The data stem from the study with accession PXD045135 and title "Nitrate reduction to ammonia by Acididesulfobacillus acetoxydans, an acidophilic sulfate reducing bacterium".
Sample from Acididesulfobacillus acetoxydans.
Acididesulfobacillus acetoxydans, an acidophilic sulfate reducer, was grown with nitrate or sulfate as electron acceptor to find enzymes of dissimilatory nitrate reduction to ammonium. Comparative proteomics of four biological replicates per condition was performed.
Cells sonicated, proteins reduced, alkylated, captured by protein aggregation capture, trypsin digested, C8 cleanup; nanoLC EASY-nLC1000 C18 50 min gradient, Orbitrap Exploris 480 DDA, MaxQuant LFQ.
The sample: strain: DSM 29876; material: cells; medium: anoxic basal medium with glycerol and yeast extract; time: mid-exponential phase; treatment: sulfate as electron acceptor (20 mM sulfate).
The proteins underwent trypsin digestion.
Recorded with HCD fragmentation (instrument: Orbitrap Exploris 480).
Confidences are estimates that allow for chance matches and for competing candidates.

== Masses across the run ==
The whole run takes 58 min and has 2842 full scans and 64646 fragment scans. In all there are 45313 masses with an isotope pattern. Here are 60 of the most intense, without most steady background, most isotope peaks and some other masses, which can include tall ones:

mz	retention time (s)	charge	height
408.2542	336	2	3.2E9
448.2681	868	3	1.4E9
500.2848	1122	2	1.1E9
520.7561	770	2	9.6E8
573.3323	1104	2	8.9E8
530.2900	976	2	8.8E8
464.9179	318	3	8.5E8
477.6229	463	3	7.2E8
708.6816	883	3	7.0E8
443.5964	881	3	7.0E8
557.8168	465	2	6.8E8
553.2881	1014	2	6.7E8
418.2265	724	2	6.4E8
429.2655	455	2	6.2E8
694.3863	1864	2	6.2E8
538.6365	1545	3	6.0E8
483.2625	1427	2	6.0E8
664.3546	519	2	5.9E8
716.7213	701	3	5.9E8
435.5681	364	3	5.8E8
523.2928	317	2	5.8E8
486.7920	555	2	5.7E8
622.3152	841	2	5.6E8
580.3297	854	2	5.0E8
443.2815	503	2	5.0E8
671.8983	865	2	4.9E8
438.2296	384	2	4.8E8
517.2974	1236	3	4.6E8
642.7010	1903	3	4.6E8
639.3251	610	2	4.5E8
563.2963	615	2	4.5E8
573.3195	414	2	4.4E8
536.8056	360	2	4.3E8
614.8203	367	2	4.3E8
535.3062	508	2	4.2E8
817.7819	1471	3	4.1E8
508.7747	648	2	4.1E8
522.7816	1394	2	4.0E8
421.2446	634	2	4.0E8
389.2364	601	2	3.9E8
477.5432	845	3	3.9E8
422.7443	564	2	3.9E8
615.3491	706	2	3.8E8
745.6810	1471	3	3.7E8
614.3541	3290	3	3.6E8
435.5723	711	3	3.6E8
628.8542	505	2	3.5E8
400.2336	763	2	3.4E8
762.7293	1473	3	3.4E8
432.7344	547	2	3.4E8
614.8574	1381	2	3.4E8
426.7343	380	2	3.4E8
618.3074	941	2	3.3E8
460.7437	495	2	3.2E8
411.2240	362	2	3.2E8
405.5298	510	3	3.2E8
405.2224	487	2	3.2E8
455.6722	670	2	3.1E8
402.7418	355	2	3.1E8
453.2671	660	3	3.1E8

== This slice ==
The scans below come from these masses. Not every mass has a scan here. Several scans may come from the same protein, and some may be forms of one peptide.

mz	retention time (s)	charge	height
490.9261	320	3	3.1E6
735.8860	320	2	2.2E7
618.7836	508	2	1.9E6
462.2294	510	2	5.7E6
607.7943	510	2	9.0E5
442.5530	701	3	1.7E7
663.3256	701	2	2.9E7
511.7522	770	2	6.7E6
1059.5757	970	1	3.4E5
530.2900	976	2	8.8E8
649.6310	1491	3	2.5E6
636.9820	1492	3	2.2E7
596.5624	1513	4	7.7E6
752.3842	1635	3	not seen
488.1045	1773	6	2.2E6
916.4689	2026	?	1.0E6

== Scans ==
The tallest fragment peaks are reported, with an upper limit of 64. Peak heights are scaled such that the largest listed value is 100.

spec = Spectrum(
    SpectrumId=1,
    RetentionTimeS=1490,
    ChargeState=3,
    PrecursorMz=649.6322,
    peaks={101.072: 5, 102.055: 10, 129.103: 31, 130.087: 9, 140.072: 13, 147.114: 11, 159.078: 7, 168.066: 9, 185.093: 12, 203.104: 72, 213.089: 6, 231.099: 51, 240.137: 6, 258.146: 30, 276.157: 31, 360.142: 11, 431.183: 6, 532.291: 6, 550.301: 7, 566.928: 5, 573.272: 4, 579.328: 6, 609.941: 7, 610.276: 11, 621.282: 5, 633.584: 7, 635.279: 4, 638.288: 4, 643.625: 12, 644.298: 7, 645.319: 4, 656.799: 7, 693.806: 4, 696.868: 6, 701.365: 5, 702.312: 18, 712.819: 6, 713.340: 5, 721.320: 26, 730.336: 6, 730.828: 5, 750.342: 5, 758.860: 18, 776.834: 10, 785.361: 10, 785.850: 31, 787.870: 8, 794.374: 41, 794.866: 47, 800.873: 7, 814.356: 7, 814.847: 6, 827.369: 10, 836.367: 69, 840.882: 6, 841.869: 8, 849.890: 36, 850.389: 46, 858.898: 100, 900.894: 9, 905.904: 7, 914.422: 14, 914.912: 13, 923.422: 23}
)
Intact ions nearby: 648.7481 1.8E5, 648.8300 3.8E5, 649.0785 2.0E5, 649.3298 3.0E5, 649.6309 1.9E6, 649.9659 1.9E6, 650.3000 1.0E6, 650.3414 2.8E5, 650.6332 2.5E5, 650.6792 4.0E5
Assignments: 147.114 (y1 +K) | 276.157 (y2 +E) | 702.312 (y12++) | 758.860 (y13++ +I) | 794.374 (y14++ +A) | 858.898 (y15++ +E) | 923.422 (y16++ +E) | 231.099 (b2 +TE) | 360.142 (b3 +E) | 431.183 (b4 +A) | 750.342 (b13++) | 836.367 (b15++ +GD) | 900.894 (b16++ +E) | 129.103 (y1-H2O) | 130.087 (y1-NH3) | 258.146 (y2-H2O) | 693.806 (y12-NH3++) | 785.361 (y14-H2O++) | 849.890 (y15-H2O++) | 850.389 (y15-NH3++) | 914.422 (y16-H2O++) | 914.912 (y16-NH3++) | 213.089 (b2-H2O) | 827.369 (b15-H2O++) | 203.104 (a2) | 643.625 (parent-H2O+++) | 101.072 (Imm-Q) | 102.055 (Imm-E)
First choice: TEEAIANLAKQYEGDEK with a calcium ion in place of two protons (+37.947 Da); the site is not settled, 90%

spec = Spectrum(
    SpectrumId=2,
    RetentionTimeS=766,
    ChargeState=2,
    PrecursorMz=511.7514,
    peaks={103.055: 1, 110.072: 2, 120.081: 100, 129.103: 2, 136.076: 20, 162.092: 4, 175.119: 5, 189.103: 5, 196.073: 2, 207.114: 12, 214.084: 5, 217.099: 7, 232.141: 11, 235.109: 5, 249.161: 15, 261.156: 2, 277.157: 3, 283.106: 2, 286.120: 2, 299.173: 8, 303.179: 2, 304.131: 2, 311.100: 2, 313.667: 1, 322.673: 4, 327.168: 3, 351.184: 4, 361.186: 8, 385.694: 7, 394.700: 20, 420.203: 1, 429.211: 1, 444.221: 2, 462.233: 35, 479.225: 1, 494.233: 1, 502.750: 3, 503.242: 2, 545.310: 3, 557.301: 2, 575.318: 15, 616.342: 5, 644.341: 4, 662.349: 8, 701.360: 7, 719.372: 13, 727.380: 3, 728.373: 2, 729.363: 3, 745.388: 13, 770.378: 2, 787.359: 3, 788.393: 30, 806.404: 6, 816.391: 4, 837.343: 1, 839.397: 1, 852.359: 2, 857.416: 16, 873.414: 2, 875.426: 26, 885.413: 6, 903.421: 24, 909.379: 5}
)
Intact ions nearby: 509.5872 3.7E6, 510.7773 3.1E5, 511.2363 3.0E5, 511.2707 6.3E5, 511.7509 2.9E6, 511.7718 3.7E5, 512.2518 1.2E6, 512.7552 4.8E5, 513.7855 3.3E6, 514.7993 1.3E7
Assignments: 175.119 (y1 +R) | 232.141 (y2 +G) | 361.186 (y3 +E) | 462.233 (y4 +T) | 575.318 (y5 +L) | 662.349 (y6 +S) | 719.372 (y7 +G) | 788.393 (y8 +S[Dehydrated]) | 394.700 (y8++) | 875.426 (y9 +S) | 235.109 (b2 +FS) | 304.131 (b3 +S[Dehydrated]) | 444.221 (y4-H2O) | 644.341 (y6-H2O) | 322.673 (y6-H2O++) | 701.360 (y7-H2O) | 351.184 (y7-H2O++) | 770.378 (y8-H2O) | 385.694 (y8-H2O++) | 857.416 (y9-H2O) | 429.211 (y9-H2O++) | 217.099 (b2-H2O) | 286.120 (b3-H2O) | 207.114 (a2) | 502.750 (parent-H2O++) | 503.242 (parent-NH3++) | 196.073 (internal-SS[Dehydrated]G-H2O) | 214.084 (internal-SS[Dehydrated]G) | 327.168 (internal-S[Dehydrated]GSL) | 120.081 (Imm-F)
First choice: FSS[Dehydrated]GSLTEGR, 85%

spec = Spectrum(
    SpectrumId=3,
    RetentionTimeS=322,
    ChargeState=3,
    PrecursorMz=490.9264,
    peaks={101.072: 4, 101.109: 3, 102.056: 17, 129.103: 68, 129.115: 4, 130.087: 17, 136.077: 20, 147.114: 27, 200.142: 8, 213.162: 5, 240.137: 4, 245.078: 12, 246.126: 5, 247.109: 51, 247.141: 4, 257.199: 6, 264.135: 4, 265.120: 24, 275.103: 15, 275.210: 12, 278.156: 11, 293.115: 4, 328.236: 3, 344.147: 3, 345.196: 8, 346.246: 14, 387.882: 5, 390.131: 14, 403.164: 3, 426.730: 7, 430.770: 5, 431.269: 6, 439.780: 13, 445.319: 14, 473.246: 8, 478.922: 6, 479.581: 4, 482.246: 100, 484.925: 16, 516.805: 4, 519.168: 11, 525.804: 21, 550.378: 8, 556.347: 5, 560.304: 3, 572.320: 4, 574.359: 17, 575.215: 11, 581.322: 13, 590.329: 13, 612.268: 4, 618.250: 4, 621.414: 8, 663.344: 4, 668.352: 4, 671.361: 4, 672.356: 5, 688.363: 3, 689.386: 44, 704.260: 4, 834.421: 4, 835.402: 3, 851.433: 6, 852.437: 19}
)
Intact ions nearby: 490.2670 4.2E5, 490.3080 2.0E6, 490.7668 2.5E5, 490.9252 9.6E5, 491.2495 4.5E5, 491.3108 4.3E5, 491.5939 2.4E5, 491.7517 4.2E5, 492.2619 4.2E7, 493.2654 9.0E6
Assignments: 147.114 (y1 +K) | 275.210 (y2 +K) | 550.378 (y4 +FK) | 621.414 (y5 +A) | 439.780 (y7++ +EK) | 525.804 (y9++ +GD) | 590.329 (y10++ +E) | 129.103 (y1-H2O) | 130.087 (y1-NH3) | 257.199 (y2-H2O) | 430.770 (y7-H2O++) | 431.269 (y7-NH3++) | 516.805 (y9-H2O++) | 581.322 (y10-H2O++) | 663.344 (y11-NH3++) | 275.103 (b2-NH3) | 403.164 (b3-H2O) | 575.215 (b5-H2O) | 704.260 (b6-H2O) | 101.072 (a1) | 264.135 (a2) | 484.925 (parent-H2O+++) | 101.109 (Imm-K) | 102.056 (Imm-E) | 136.077 (Imm-Y)
First choice: QYEGDEKAFKKK, 99%

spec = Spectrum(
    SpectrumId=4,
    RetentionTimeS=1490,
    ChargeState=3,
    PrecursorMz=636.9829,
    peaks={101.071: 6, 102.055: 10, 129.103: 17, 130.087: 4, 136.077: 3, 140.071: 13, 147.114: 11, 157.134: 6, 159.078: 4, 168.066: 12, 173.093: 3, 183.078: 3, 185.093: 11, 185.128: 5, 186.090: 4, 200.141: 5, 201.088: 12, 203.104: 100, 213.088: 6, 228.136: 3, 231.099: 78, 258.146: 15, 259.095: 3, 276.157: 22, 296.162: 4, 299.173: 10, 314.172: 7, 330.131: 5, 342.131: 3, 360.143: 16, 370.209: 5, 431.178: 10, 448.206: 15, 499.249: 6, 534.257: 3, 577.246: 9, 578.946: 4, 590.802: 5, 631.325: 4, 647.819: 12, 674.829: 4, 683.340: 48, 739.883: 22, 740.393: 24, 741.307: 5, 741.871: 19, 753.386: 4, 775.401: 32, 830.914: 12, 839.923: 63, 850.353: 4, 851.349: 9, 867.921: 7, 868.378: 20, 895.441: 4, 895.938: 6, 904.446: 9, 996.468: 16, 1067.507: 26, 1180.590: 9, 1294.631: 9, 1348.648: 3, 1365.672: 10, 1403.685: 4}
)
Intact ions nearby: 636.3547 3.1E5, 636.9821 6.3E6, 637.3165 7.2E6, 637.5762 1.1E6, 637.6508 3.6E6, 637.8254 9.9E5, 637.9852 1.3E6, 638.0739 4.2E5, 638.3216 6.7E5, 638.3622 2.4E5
Compared with scan 1, this peptide measures about 37.95 Da lighter. Recurring here: that scan's b2, b3, b4, y1 and y2. Shifted by that mass, divided by the ion's charge: scan 1's y12++ to 683.340, y13++ to 739.883, y14++ to 775.401, y15++ to 839.923, y16++ to 904.446.
Assignments: 147.114 (y1 +K) | 276.157 (y2 +E) | 448.206 (y4 +GD) | 577.246 (y5 +E) | 868.378 (y7 +QY) | 996.468 (y8 +K) | 1067.507 (y9 +A) | 534.257 (y9++) | 1180.590 (y10 +L) | 590.802 (y10++) | 1294.631 (y11 +N) | 647.819 (y11++) | 1365.672 (y12 +A) | 683.340 (y12++) | 739.883 (y13++ +I) | 775.401 (y14++ +A) | 839.923 (y15++ +E) | 904.446 (y16++ +E) | 231.099 (b2 +TE) | 360.143 (b3 +E) | 431.178 (b4 +A) | 129.103 (y1-H2O) | 130.087 (y1-NH3) | 258.146 (y2-H2O) | 851.349 (y7-NH3) | 1348.648 (y12-NH3) | 674.829 (y12-NH3++) | 830.914 (y15-H2O++) | 895.938 (y16-NH3++) | 213.088 (b2-H2O) | 342.131 (b3-H2O) | 203.104 (a2) | 157.134 (internal-AI-CO) | 173.093 (internal-EA-CO) | 183.078 (internal-EA-H2O) | 185.128 (internal-AI) | 186.090 (internal-AN) | 200.141 (internal-AK) | 201.088 (internal-EA) | 228.136 (internal-NL) | 259.095 (internal-EE) | 296.162 (internal-EAI-H2O) | 299.173 (internal-IAN) | 314.172 (internal-EAI) | 330.131 (internal-EEA) | 370.209 (internal-AIAN) | 101.071 (Imm-Q) | 102.055 (Imm-E) | 136.077 (Imm-Y)
First choice: TEEAIANLAKQYEGDEK, 99%

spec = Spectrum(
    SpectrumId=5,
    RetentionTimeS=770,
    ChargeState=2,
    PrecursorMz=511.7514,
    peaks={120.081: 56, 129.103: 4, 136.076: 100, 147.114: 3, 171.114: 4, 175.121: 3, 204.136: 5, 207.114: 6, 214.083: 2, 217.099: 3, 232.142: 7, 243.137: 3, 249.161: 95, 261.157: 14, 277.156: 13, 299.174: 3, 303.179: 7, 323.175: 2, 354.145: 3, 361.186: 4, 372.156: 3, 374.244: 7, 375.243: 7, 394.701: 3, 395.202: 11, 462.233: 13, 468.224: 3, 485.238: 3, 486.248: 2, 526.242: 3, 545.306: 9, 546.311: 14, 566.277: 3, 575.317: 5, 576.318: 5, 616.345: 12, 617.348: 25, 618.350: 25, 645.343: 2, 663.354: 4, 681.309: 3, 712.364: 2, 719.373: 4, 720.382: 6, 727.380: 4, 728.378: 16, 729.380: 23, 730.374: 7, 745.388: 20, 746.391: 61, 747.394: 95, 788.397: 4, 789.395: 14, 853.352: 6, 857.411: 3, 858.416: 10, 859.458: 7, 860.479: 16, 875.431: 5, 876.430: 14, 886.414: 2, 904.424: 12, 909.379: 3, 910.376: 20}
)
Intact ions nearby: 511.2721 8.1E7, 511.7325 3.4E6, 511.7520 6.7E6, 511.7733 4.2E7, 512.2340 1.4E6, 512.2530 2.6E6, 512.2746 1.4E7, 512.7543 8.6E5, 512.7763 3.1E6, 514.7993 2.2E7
Assignments: 175.121 (y1 +R) | 232.142 (y2 +G) | 361.186 (y3 +E) | 462.233 (y4 +T) | 575.317 (y5 +L) | 719.373 (y7 +GS) | 788.397 (y8 +S[Dehydrated]) | 394.701 (y8++) | 875.431 (y9 +S) | 857.411 (y9-H2O) | 217.099 (b2-H2O) | 207.114 (a2) | 120.081 (Imm-F)
First choice: FSS[Dehydrated]GSLTEGR, 35%

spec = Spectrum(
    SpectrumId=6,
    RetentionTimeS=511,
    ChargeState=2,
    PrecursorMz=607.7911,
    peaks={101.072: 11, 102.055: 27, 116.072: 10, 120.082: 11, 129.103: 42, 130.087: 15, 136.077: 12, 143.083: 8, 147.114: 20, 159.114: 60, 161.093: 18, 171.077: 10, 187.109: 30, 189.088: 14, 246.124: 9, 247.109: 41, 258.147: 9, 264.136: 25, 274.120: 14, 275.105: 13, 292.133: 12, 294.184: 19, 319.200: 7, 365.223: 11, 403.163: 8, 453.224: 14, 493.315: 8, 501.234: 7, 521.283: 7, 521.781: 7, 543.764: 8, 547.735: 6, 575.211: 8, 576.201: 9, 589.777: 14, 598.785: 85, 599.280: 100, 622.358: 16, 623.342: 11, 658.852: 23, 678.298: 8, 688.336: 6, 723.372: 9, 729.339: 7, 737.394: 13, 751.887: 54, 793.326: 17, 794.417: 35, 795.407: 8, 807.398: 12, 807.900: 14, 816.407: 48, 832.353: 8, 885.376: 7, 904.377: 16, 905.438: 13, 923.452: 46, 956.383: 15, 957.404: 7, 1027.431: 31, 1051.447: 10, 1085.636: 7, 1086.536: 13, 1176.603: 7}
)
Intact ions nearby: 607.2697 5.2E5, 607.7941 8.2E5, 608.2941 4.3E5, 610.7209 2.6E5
Against scan 3, this peptide measures about 256.19 Da lighter. The peaks in common include scan 3's y1. Moved by the same mass: that scan's y4 to 294.184 (y2 here), y5 to 365.223 (y3 here).
Assignments: 147.114 (y1 +K) | 294.184 (y2 +F) | 365.223 (y3 +A) | 493.315 (y4 +K) | 622.358 (y5 +E) | 737.394 (y6 +D) | 794.417 (y7 +G) | 923.452 (y8 +E) | 1086.536 (y9 +Y) | 543.764 (y9++) | 292.133 (b2 +QY) | 129.103 (y1-H2O) | 130.087 (y1-NH3) | 905.438 (y8-H2O) | 453.224 (y8-H2O++) | 274.120 (b2-H2O) | 275.105 (b2-NH3) | 403.163 (b3-H2O) | 575.211 (b5-H2O) | 576.201 (b5-NH3) | 832.353 (b7-H2O) | 904.377 (b8-NH3) | 1051.447 (b9-NH3) | 101.072 (a1) | 264.136 (a2) | 598.785 (parent-H2O++) | 599.280 (parent-NH3++) | 102.055 (Imm-E) | 120.082 (Imm-F) | 136.077 (Imm-Y)
First choice: QYEGDEKAFK, 99%
Likely also present: SVAYDDEDTAK/2 at m/z 607.27, with 187.109 (b2) | 258.147 (b3) | 319.200 (y3) | 678.298 (y6) | 793.326 (y7) | 1027.431 (y9)

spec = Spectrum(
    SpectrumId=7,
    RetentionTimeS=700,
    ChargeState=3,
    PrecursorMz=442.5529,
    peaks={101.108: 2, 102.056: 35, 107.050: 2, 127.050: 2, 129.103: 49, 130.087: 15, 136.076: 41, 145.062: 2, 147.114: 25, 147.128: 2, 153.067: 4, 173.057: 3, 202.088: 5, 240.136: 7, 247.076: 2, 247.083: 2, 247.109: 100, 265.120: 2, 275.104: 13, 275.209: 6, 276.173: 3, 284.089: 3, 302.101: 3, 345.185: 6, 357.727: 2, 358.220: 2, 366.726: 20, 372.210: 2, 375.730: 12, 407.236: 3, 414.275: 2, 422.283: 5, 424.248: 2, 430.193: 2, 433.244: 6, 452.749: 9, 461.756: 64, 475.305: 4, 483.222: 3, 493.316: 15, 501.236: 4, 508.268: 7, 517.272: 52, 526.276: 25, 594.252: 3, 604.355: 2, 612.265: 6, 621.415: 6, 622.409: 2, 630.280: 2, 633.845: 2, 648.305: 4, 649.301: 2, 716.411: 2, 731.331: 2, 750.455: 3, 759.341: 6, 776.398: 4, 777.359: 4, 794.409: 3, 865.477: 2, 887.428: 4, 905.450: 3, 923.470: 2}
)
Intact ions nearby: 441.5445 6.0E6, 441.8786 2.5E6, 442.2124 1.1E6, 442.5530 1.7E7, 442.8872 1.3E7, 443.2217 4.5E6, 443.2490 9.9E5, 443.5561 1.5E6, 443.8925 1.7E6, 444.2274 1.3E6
Assignments: 147.114 (y1 +K) | 275.209 (y2 +K) | 422.283 (y3 +F) | 493.316 (y4 +A) | 621.415 (y5 +K) | 750.455 (y6 +E) | 375.730 (y6++) | 865.477 (y7 +D) | 433.244 (y7++) | 461.756 (y8++ +G) | 526.276 (y9++ +E) | 275.104 (b2 +[Gln->pyro-Glu]-QY) | 129.103 (y1-H2O) | 130.087 (y1-NH3) | 475.305 (y4-H2O) | 366.726 (y6-H2O++) | 452.749 (y8-H2O++) | 517.272 (y9-H2O++) | 247.109 (a2) | 145.062 (internal-GD-CO) | 173.057 (internal-GD) | 276.173 (internal-FK) | 284.089 (internal-EGD-H2O) | 302.101 (internal-EGD) | 430.193 (internal-GDEK) | 101.108 (Imm-K) | 102.056 (Imm-E) | 136.076 (Imm-Y)
First choice: [Gln->pyro-Glu]-QYEGDEKAFKK, 99%

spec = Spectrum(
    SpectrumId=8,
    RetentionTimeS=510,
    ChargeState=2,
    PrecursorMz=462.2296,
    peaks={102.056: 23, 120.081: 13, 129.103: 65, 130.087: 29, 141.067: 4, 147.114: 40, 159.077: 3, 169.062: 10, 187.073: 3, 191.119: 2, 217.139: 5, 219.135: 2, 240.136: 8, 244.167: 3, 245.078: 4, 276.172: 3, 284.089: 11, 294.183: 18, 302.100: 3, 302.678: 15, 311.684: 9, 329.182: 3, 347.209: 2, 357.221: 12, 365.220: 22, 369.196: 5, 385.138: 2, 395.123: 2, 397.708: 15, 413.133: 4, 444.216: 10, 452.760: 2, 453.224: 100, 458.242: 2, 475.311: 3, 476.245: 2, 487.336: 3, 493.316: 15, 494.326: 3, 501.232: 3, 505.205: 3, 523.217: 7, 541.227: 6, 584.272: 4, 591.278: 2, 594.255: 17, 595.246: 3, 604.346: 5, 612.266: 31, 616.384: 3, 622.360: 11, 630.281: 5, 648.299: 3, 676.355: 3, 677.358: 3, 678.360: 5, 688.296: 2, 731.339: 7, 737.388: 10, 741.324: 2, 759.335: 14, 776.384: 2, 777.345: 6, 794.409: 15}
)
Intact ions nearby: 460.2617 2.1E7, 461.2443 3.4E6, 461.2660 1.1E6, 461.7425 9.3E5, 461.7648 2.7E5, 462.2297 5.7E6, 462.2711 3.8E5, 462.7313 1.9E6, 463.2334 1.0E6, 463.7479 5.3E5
Relative to scan 6, the neutral mass is about 291.12 Da lighter. The two peak together, so the shorter may have broken off the longer in the ion source. Shared peaks include scan 6's y1, y2, y3, y4, y5, y6 and y7.
Assignments: 147.114 (y1 +K) | 294.183 (y2 +F) | 365.220 (y3 +A) | 493.316 (y4 +K) | 622.360 (y5 +E) | 311.684 (y5++) | 737.388 (y6 +D) | 369.196 (y6++) | 794.409 (y7 +G) | 397.708 (y7++) | 187.073 (b2 +EG) | 302.100 (b3 +D) | 630.281 (b6 +EKA) | 777.345 (b7 +F) | 129.103 (y1-H2O) | 130.087 (y1-NH3) | 276.172 (y2-H2O) | 347.209 (y3-H2O) | 604.346 (y5-H2O) | 302.678 (y5-H2O++) | 169.062 (b2-H2O) | 284.089 (b3-H2O) | 413.133 (b4-H2O) | 541.227 (b5-H2O) | 612.266 (b6-H2O) | 759.335 (b7-H2O) | 102.056 (a1) | 159.077 (a2) | 453.224 (parent-H2O++) | 245.078 (internal-DE) | 329.182 (internal-EKA) | 120.081 (Imm-F)
First choice: EGDEKAFK, 99%

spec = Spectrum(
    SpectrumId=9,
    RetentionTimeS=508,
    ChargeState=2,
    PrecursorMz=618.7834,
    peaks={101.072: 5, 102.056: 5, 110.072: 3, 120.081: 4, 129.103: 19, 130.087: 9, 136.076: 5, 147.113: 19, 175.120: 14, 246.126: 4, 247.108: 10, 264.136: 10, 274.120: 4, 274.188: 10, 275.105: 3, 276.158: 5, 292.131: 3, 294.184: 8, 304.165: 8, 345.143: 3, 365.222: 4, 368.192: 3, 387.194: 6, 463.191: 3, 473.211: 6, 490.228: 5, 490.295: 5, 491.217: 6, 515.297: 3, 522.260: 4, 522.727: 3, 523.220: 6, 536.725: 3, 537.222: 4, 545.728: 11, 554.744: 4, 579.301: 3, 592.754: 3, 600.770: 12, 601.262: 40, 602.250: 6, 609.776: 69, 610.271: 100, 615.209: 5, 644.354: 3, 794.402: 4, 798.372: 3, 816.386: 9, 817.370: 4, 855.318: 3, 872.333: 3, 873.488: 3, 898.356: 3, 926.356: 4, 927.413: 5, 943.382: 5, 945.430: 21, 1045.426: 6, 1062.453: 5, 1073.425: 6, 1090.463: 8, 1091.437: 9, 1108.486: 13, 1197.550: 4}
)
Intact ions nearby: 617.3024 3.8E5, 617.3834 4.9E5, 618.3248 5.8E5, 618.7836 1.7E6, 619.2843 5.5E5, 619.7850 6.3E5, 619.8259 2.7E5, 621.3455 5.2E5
Compared with scan 6, the neutral mass is about 21.98 Da heavier. Recurring here: that scan's b2, y1, y2, y3 and y7. Moved by the same mass, divided by the ion's charge: that scan's y8 to 945.430, y9++ to 554.744.
Assignments: 147.113 (y1 +K) | 294.184 (y2 +F) | 365.222 (y3 +A) | 794.402 (y7) | 945.430 (y8 +E[Cation:Na]) | 473.211 (y8++) | 1108.486 (y9 +Y) | 554.744 (y9++) | 292.131 (b2 +QY) | 615.209 (b5 +E[Cation:Na]GD) | 872.333 (b7 +EK) | 943.382 (b8 +A) | 1090.463 (b9 +F) | 545.728 (b9++) | 129.103 (y1-H2O) | 130.087 (y1-NH3) | 927.413 (y8-H2O) | 274.120 (b2-H2O) | 275.105 (b2-NH3) | 855.318 (b7-NH3) | 926.356 (b8-NH3) | 463.191 (b8-H2O++) | 1073.425 (b9-NH3) | 536.725 (b9-H2O++) | 537.222 (b9-NH3++) | 101.072 (a1) | 264.136 (a2) | 1062.453 (a9) | 609.776 (parent-H2O++) | 610.271 (parent-NH3++) | 102.056 (Imm-E) | 120.081 (Imm-F) | 136.076 (Imm-Y)
First choice: QYEGDEKAFK plus a sodium ion in place of a proton (+21.982 Da), site not determined, 90%

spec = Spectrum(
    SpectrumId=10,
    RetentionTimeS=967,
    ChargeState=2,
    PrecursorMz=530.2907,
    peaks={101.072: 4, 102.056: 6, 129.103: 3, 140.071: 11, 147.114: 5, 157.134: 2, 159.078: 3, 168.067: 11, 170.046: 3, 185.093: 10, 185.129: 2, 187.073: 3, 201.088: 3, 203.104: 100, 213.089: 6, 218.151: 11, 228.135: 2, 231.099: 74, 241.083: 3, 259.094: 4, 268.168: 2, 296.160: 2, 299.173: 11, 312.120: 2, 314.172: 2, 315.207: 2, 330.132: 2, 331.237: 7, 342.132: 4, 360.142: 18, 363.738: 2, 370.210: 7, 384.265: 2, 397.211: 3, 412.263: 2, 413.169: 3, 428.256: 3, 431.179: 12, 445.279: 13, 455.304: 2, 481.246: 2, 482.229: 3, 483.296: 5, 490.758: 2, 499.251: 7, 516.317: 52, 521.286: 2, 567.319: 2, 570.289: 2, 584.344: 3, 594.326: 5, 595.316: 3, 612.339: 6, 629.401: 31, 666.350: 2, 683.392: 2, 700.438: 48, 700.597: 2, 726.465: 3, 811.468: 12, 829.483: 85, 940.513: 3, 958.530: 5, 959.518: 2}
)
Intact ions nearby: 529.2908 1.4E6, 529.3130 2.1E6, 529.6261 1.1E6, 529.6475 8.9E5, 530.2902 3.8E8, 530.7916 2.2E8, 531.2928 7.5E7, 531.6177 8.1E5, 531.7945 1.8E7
Compared with scan 4, this peptide measures about 849.36 Da lighter. The peaks in common include that scan's b2, b3, b4 and y1. Moved by the same mass, divided by the ion's charge: that scan's y9 to 218.151 (y2 here), y10 to 331.237 (y3 here), y11 to 445.279 (y4 here), y12 to 516.317 (y5 here), y13++ to 315.207 (y6++ here).
Assignments: 147.114 (y1 +K) | 218.151 (y2 +A) | 331.237 (y3 +L) | 445.279 (y4 +N) | 516.317 (y5 +A) | 629.401 (y6 +I) | 315.207 (y6++) | 700.438 (y7 +A) | 829.483 (y8 +E) | 958.530 (y9 +E) | 231.099 (b2 +TE) | 360.142 (b3 +E) | 431.179 (b4 +A) | 129.103 (y1-H2O) | 428.256 (y4-NH3) | 811.468 (y8-H2O) | 940.513 (y9-H2O) | 213.089 (b2-H2O) | 342.132 (b3-H2O) | 413.169 (b4-H2O) | 203.104 (a2) | 521.286 (parent-H2O++) | 157.134 (internal-AI-CO) | 185.129 (internal-AI) | 201.088 (internal-EA) | 228.135 (internal-NL) | 241.083 (internal-EE-H2O) | 259.094 (internal-EE) | 296.160 (internal-EAI-H2O) | 299.173 (internal-IAN) | 312.120 (internal-EEA-H2O) | 314.172 (internal-EAI) | 330.132 (internal-EEA) | 370.210 (internal-AIAN) | 102.056 (Imm-E)
First choice: TEEAIANLAK, 99%

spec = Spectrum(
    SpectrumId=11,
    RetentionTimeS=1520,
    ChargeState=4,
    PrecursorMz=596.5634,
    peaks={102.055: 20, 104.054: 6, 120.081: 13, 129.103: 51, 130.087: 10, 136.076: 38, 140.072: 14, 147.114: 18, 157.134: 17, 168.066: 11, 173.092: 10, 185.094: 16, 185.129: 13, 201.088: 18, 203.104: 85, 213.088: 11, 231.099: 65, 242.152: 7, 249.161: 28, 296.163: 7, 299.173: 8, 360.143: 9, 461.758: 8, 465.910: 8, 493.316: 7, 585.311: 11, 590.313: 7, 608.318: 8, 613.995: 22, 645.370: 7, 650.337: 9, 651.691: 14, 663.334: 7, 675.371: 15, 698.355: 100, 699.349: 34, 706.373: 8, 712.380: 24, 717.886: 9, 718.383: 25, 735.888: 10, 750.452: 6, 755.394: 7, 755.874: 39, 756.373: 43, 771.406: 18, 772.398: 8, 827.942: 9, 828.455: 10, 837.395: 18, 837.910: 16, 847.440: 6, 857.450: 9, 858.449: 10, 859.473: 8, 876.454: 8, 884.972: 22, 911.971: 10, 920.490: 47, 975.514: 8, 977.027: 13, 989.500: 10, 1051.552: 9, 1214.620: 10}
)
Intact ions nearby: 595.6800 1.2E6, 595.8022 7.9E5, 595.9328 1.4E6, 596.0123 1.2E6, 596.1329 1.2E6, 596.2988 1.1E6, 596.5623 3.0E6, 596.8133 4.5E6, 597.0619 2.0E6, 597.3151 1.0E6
Compared with scan 4, the neutral mass is about 474.30 Da heavier. The peaks in common include that scan's b2, b3 and y1. Shifted by that mass, divided by the ion's charge: that scan's y2 to 750.452 (y6 here), y5 to 1051.552 (y9 here), y9++ to 771.406 (y13++ here), y10++ to 827.942 (y14++ here), y11++ to 884.972 (y15++ here).
Assignments: 147.114 (y1 +K) | 493.316 (y4 +AFK) | 750.452 (y6 +EK) | 461.758 (y8++ +GD) | 1051.552 (y9 +E) | 1214.620 (y10 +Y) | 735.888 (y12++ +KQ) | 771.406 (y13++ +A) | 827.942 (y14++ +L) | 884.972 (y15++ +N) | 590.313 (y15+++) | 920.490 (y16++ +A) | 613.995 (y16+++) | 977.027 (y17++ +I) | 651.691 (y17+++) | 675.371 (y18+++ +A) | 718.383 (y19+++ +E) | 231.099 (b2 +TE) | 360.143 (b3 +E) | 585.311 (b11++) | 129.103 (y1-H2O) | 130.087 (y1-NH3) | 663.334 (y11-NH3++) | 876.454 (y15-NH3++) | 911.971 (y16-NH3++) | 213.088 (b2-H2O) | 203.104 (a2) | 157.134 (internal-AI-CO) | 173.092 (internal-EA-CO) | 185.129 (internal-AI) | 201.088 (internal-EA) | 299.173 (internal-IAN) | 102.055 (Imm-E) | 120.081 (Imm-F) | 136.076 (Imm-Y)
First choice: TEEAIANLAKQYEGDEKAFKK, 99%

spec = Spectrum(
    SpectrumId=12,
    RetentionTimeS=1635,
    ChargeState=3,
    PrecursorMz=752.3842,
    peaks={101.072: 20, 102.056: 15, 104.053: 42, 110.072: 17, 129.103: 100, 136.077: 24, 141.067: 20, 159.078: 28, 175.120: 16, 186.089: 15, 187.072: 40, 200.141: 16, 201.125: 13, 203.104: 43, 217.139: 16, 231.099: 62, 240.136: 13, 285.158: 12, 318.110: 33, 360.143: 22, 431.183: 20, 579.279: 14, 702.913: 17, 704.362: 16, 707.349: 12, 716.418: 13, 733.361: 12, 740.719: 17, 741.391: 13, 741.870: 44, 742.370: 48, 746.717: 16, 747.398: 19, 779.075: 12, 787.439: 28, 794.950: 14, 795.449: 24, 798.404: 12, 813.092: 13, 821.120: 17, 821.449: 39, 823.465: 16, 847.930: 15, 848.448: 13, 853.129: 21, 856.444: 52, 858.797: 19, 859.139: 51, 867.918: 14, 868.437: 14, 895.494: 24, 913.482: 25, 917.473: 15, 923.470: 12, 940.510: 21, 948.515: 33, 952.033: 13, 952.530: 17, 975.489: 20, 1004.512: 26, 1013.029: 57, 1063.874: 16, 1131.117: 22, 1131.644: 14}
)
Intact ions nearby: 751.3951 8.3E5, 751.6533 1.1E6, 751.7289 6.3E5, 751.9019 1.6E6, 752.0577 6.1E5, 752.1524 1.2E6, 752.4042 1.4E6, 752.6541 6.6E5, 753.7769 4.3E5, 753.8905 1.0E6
Compared with scan 11, this peptide measures about 128.09 Da lighter. Recurring here: that scan's b2 and b3. Moved by the same mass, divided by the ion's charge: that scan's y9 to 923.470 (y8 here), y13++ to 707.349 (y12++ here), y16++ to 856.444 (y15++ here).
Assignments: 923.470 (y8) | 707.349 (y12++) | 856.444 (y15++ +ANL) | 948.515 (y17++ +AI) | 1013.029 (y18++ +E) | 231.099 (b2 +TE) | 360.143 (b3 +E) | 431.183 (b4 +A) | 913.482 (b9) | 129.103 (y1-H2O) | 847.930 (y15-NH3++) | 1004.512 (y18-NH3++) | 203.104 (a2) | 746.717 (parent-NH3+++) | 101.072 (Imm-Q) | 102.056 (Imm-E) | 136.077 (Imm-Y)
First choice: TEEAIANLAKQYEGDEKAFK, 90%

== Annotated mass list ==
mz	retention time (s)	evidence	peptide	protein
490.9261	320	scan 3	QYEGDEKAFKKK	Adenylyl-sulfate reductase (A0A8S0XAH9)
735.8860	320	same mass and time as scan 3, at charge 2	QYEGDEKAFKKK	Adenylyl-sulfate reductase (A0A8S0XAH9)
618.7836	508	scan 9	QYEGDEKAFK plus a sodium ion in place of a proton (+21.982 Da), site not determined	Adenylyl-sulfate reductase (A0A8S0XAH9)
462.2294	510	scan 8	EGDEKAFK	Adenylyl-sulfate reductase (A0A8S0XAH9)
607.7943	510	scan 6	QYEGDEKAFK	Adenylyl-sulfate reductase (A0A8S0XAH9)
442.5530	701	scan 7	[Gln->pyro-Glu]-QYEGDEKAFKK	Adenylyl-sulfate reductase (A0A8S0XAH9)
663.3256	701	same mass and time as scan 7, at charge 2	[Gln->pyro-Glu]-QYEGDEKAFKK	Adenylyl-sulfate reductase (A0A8S0XAH9)
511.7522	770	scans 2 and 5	FSS[Dehydrated]GSLTEGR	Adenylyl-sulfate reductase (A0A8S0XAH9)
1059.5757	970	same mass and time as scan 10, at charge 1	TEEAIANLAK	Adenylyl-sulfate reductase (A0A8S0XAH9)
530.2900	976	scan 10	TEEAIANLAK	Adenylyl-sulfate reductase (A0A8S0XAH9)
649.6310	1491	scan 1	TEEAIANLAKQYEGDEK with a calcium ion in place of two protons (+37.947 Da); the site is not settled	Adenylyl-sulfate reductase (A0A8S0XAH9)
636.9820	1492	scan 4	TEEAIANLAKQYEGDEK	Adenylyl-sulfate reductase (A0A8S0XAH9)
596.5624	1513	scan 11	TEEAIANLAKQYEGDEKAFKK	Adenylyl-sulfate reductase (A0A8S0XAH9)
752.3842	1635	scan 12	TEEAIANLAKQYEGDEKAFK	Adenylyl-sulfate reductase (A0A8S0XAH9)
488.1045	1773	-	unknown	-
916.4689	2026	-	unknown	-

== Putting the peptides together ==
- Scans 1, 2, 3, 4, 6, 7, 8, 9, 10, 11 and 12: 9 peptides of Adenylyl-sulfate reductase (DEACI_0465, A0A8S0XAH9). These scans cover residues 319-340 and 435-444 of its 629 residues. Scan 5 may belong here too.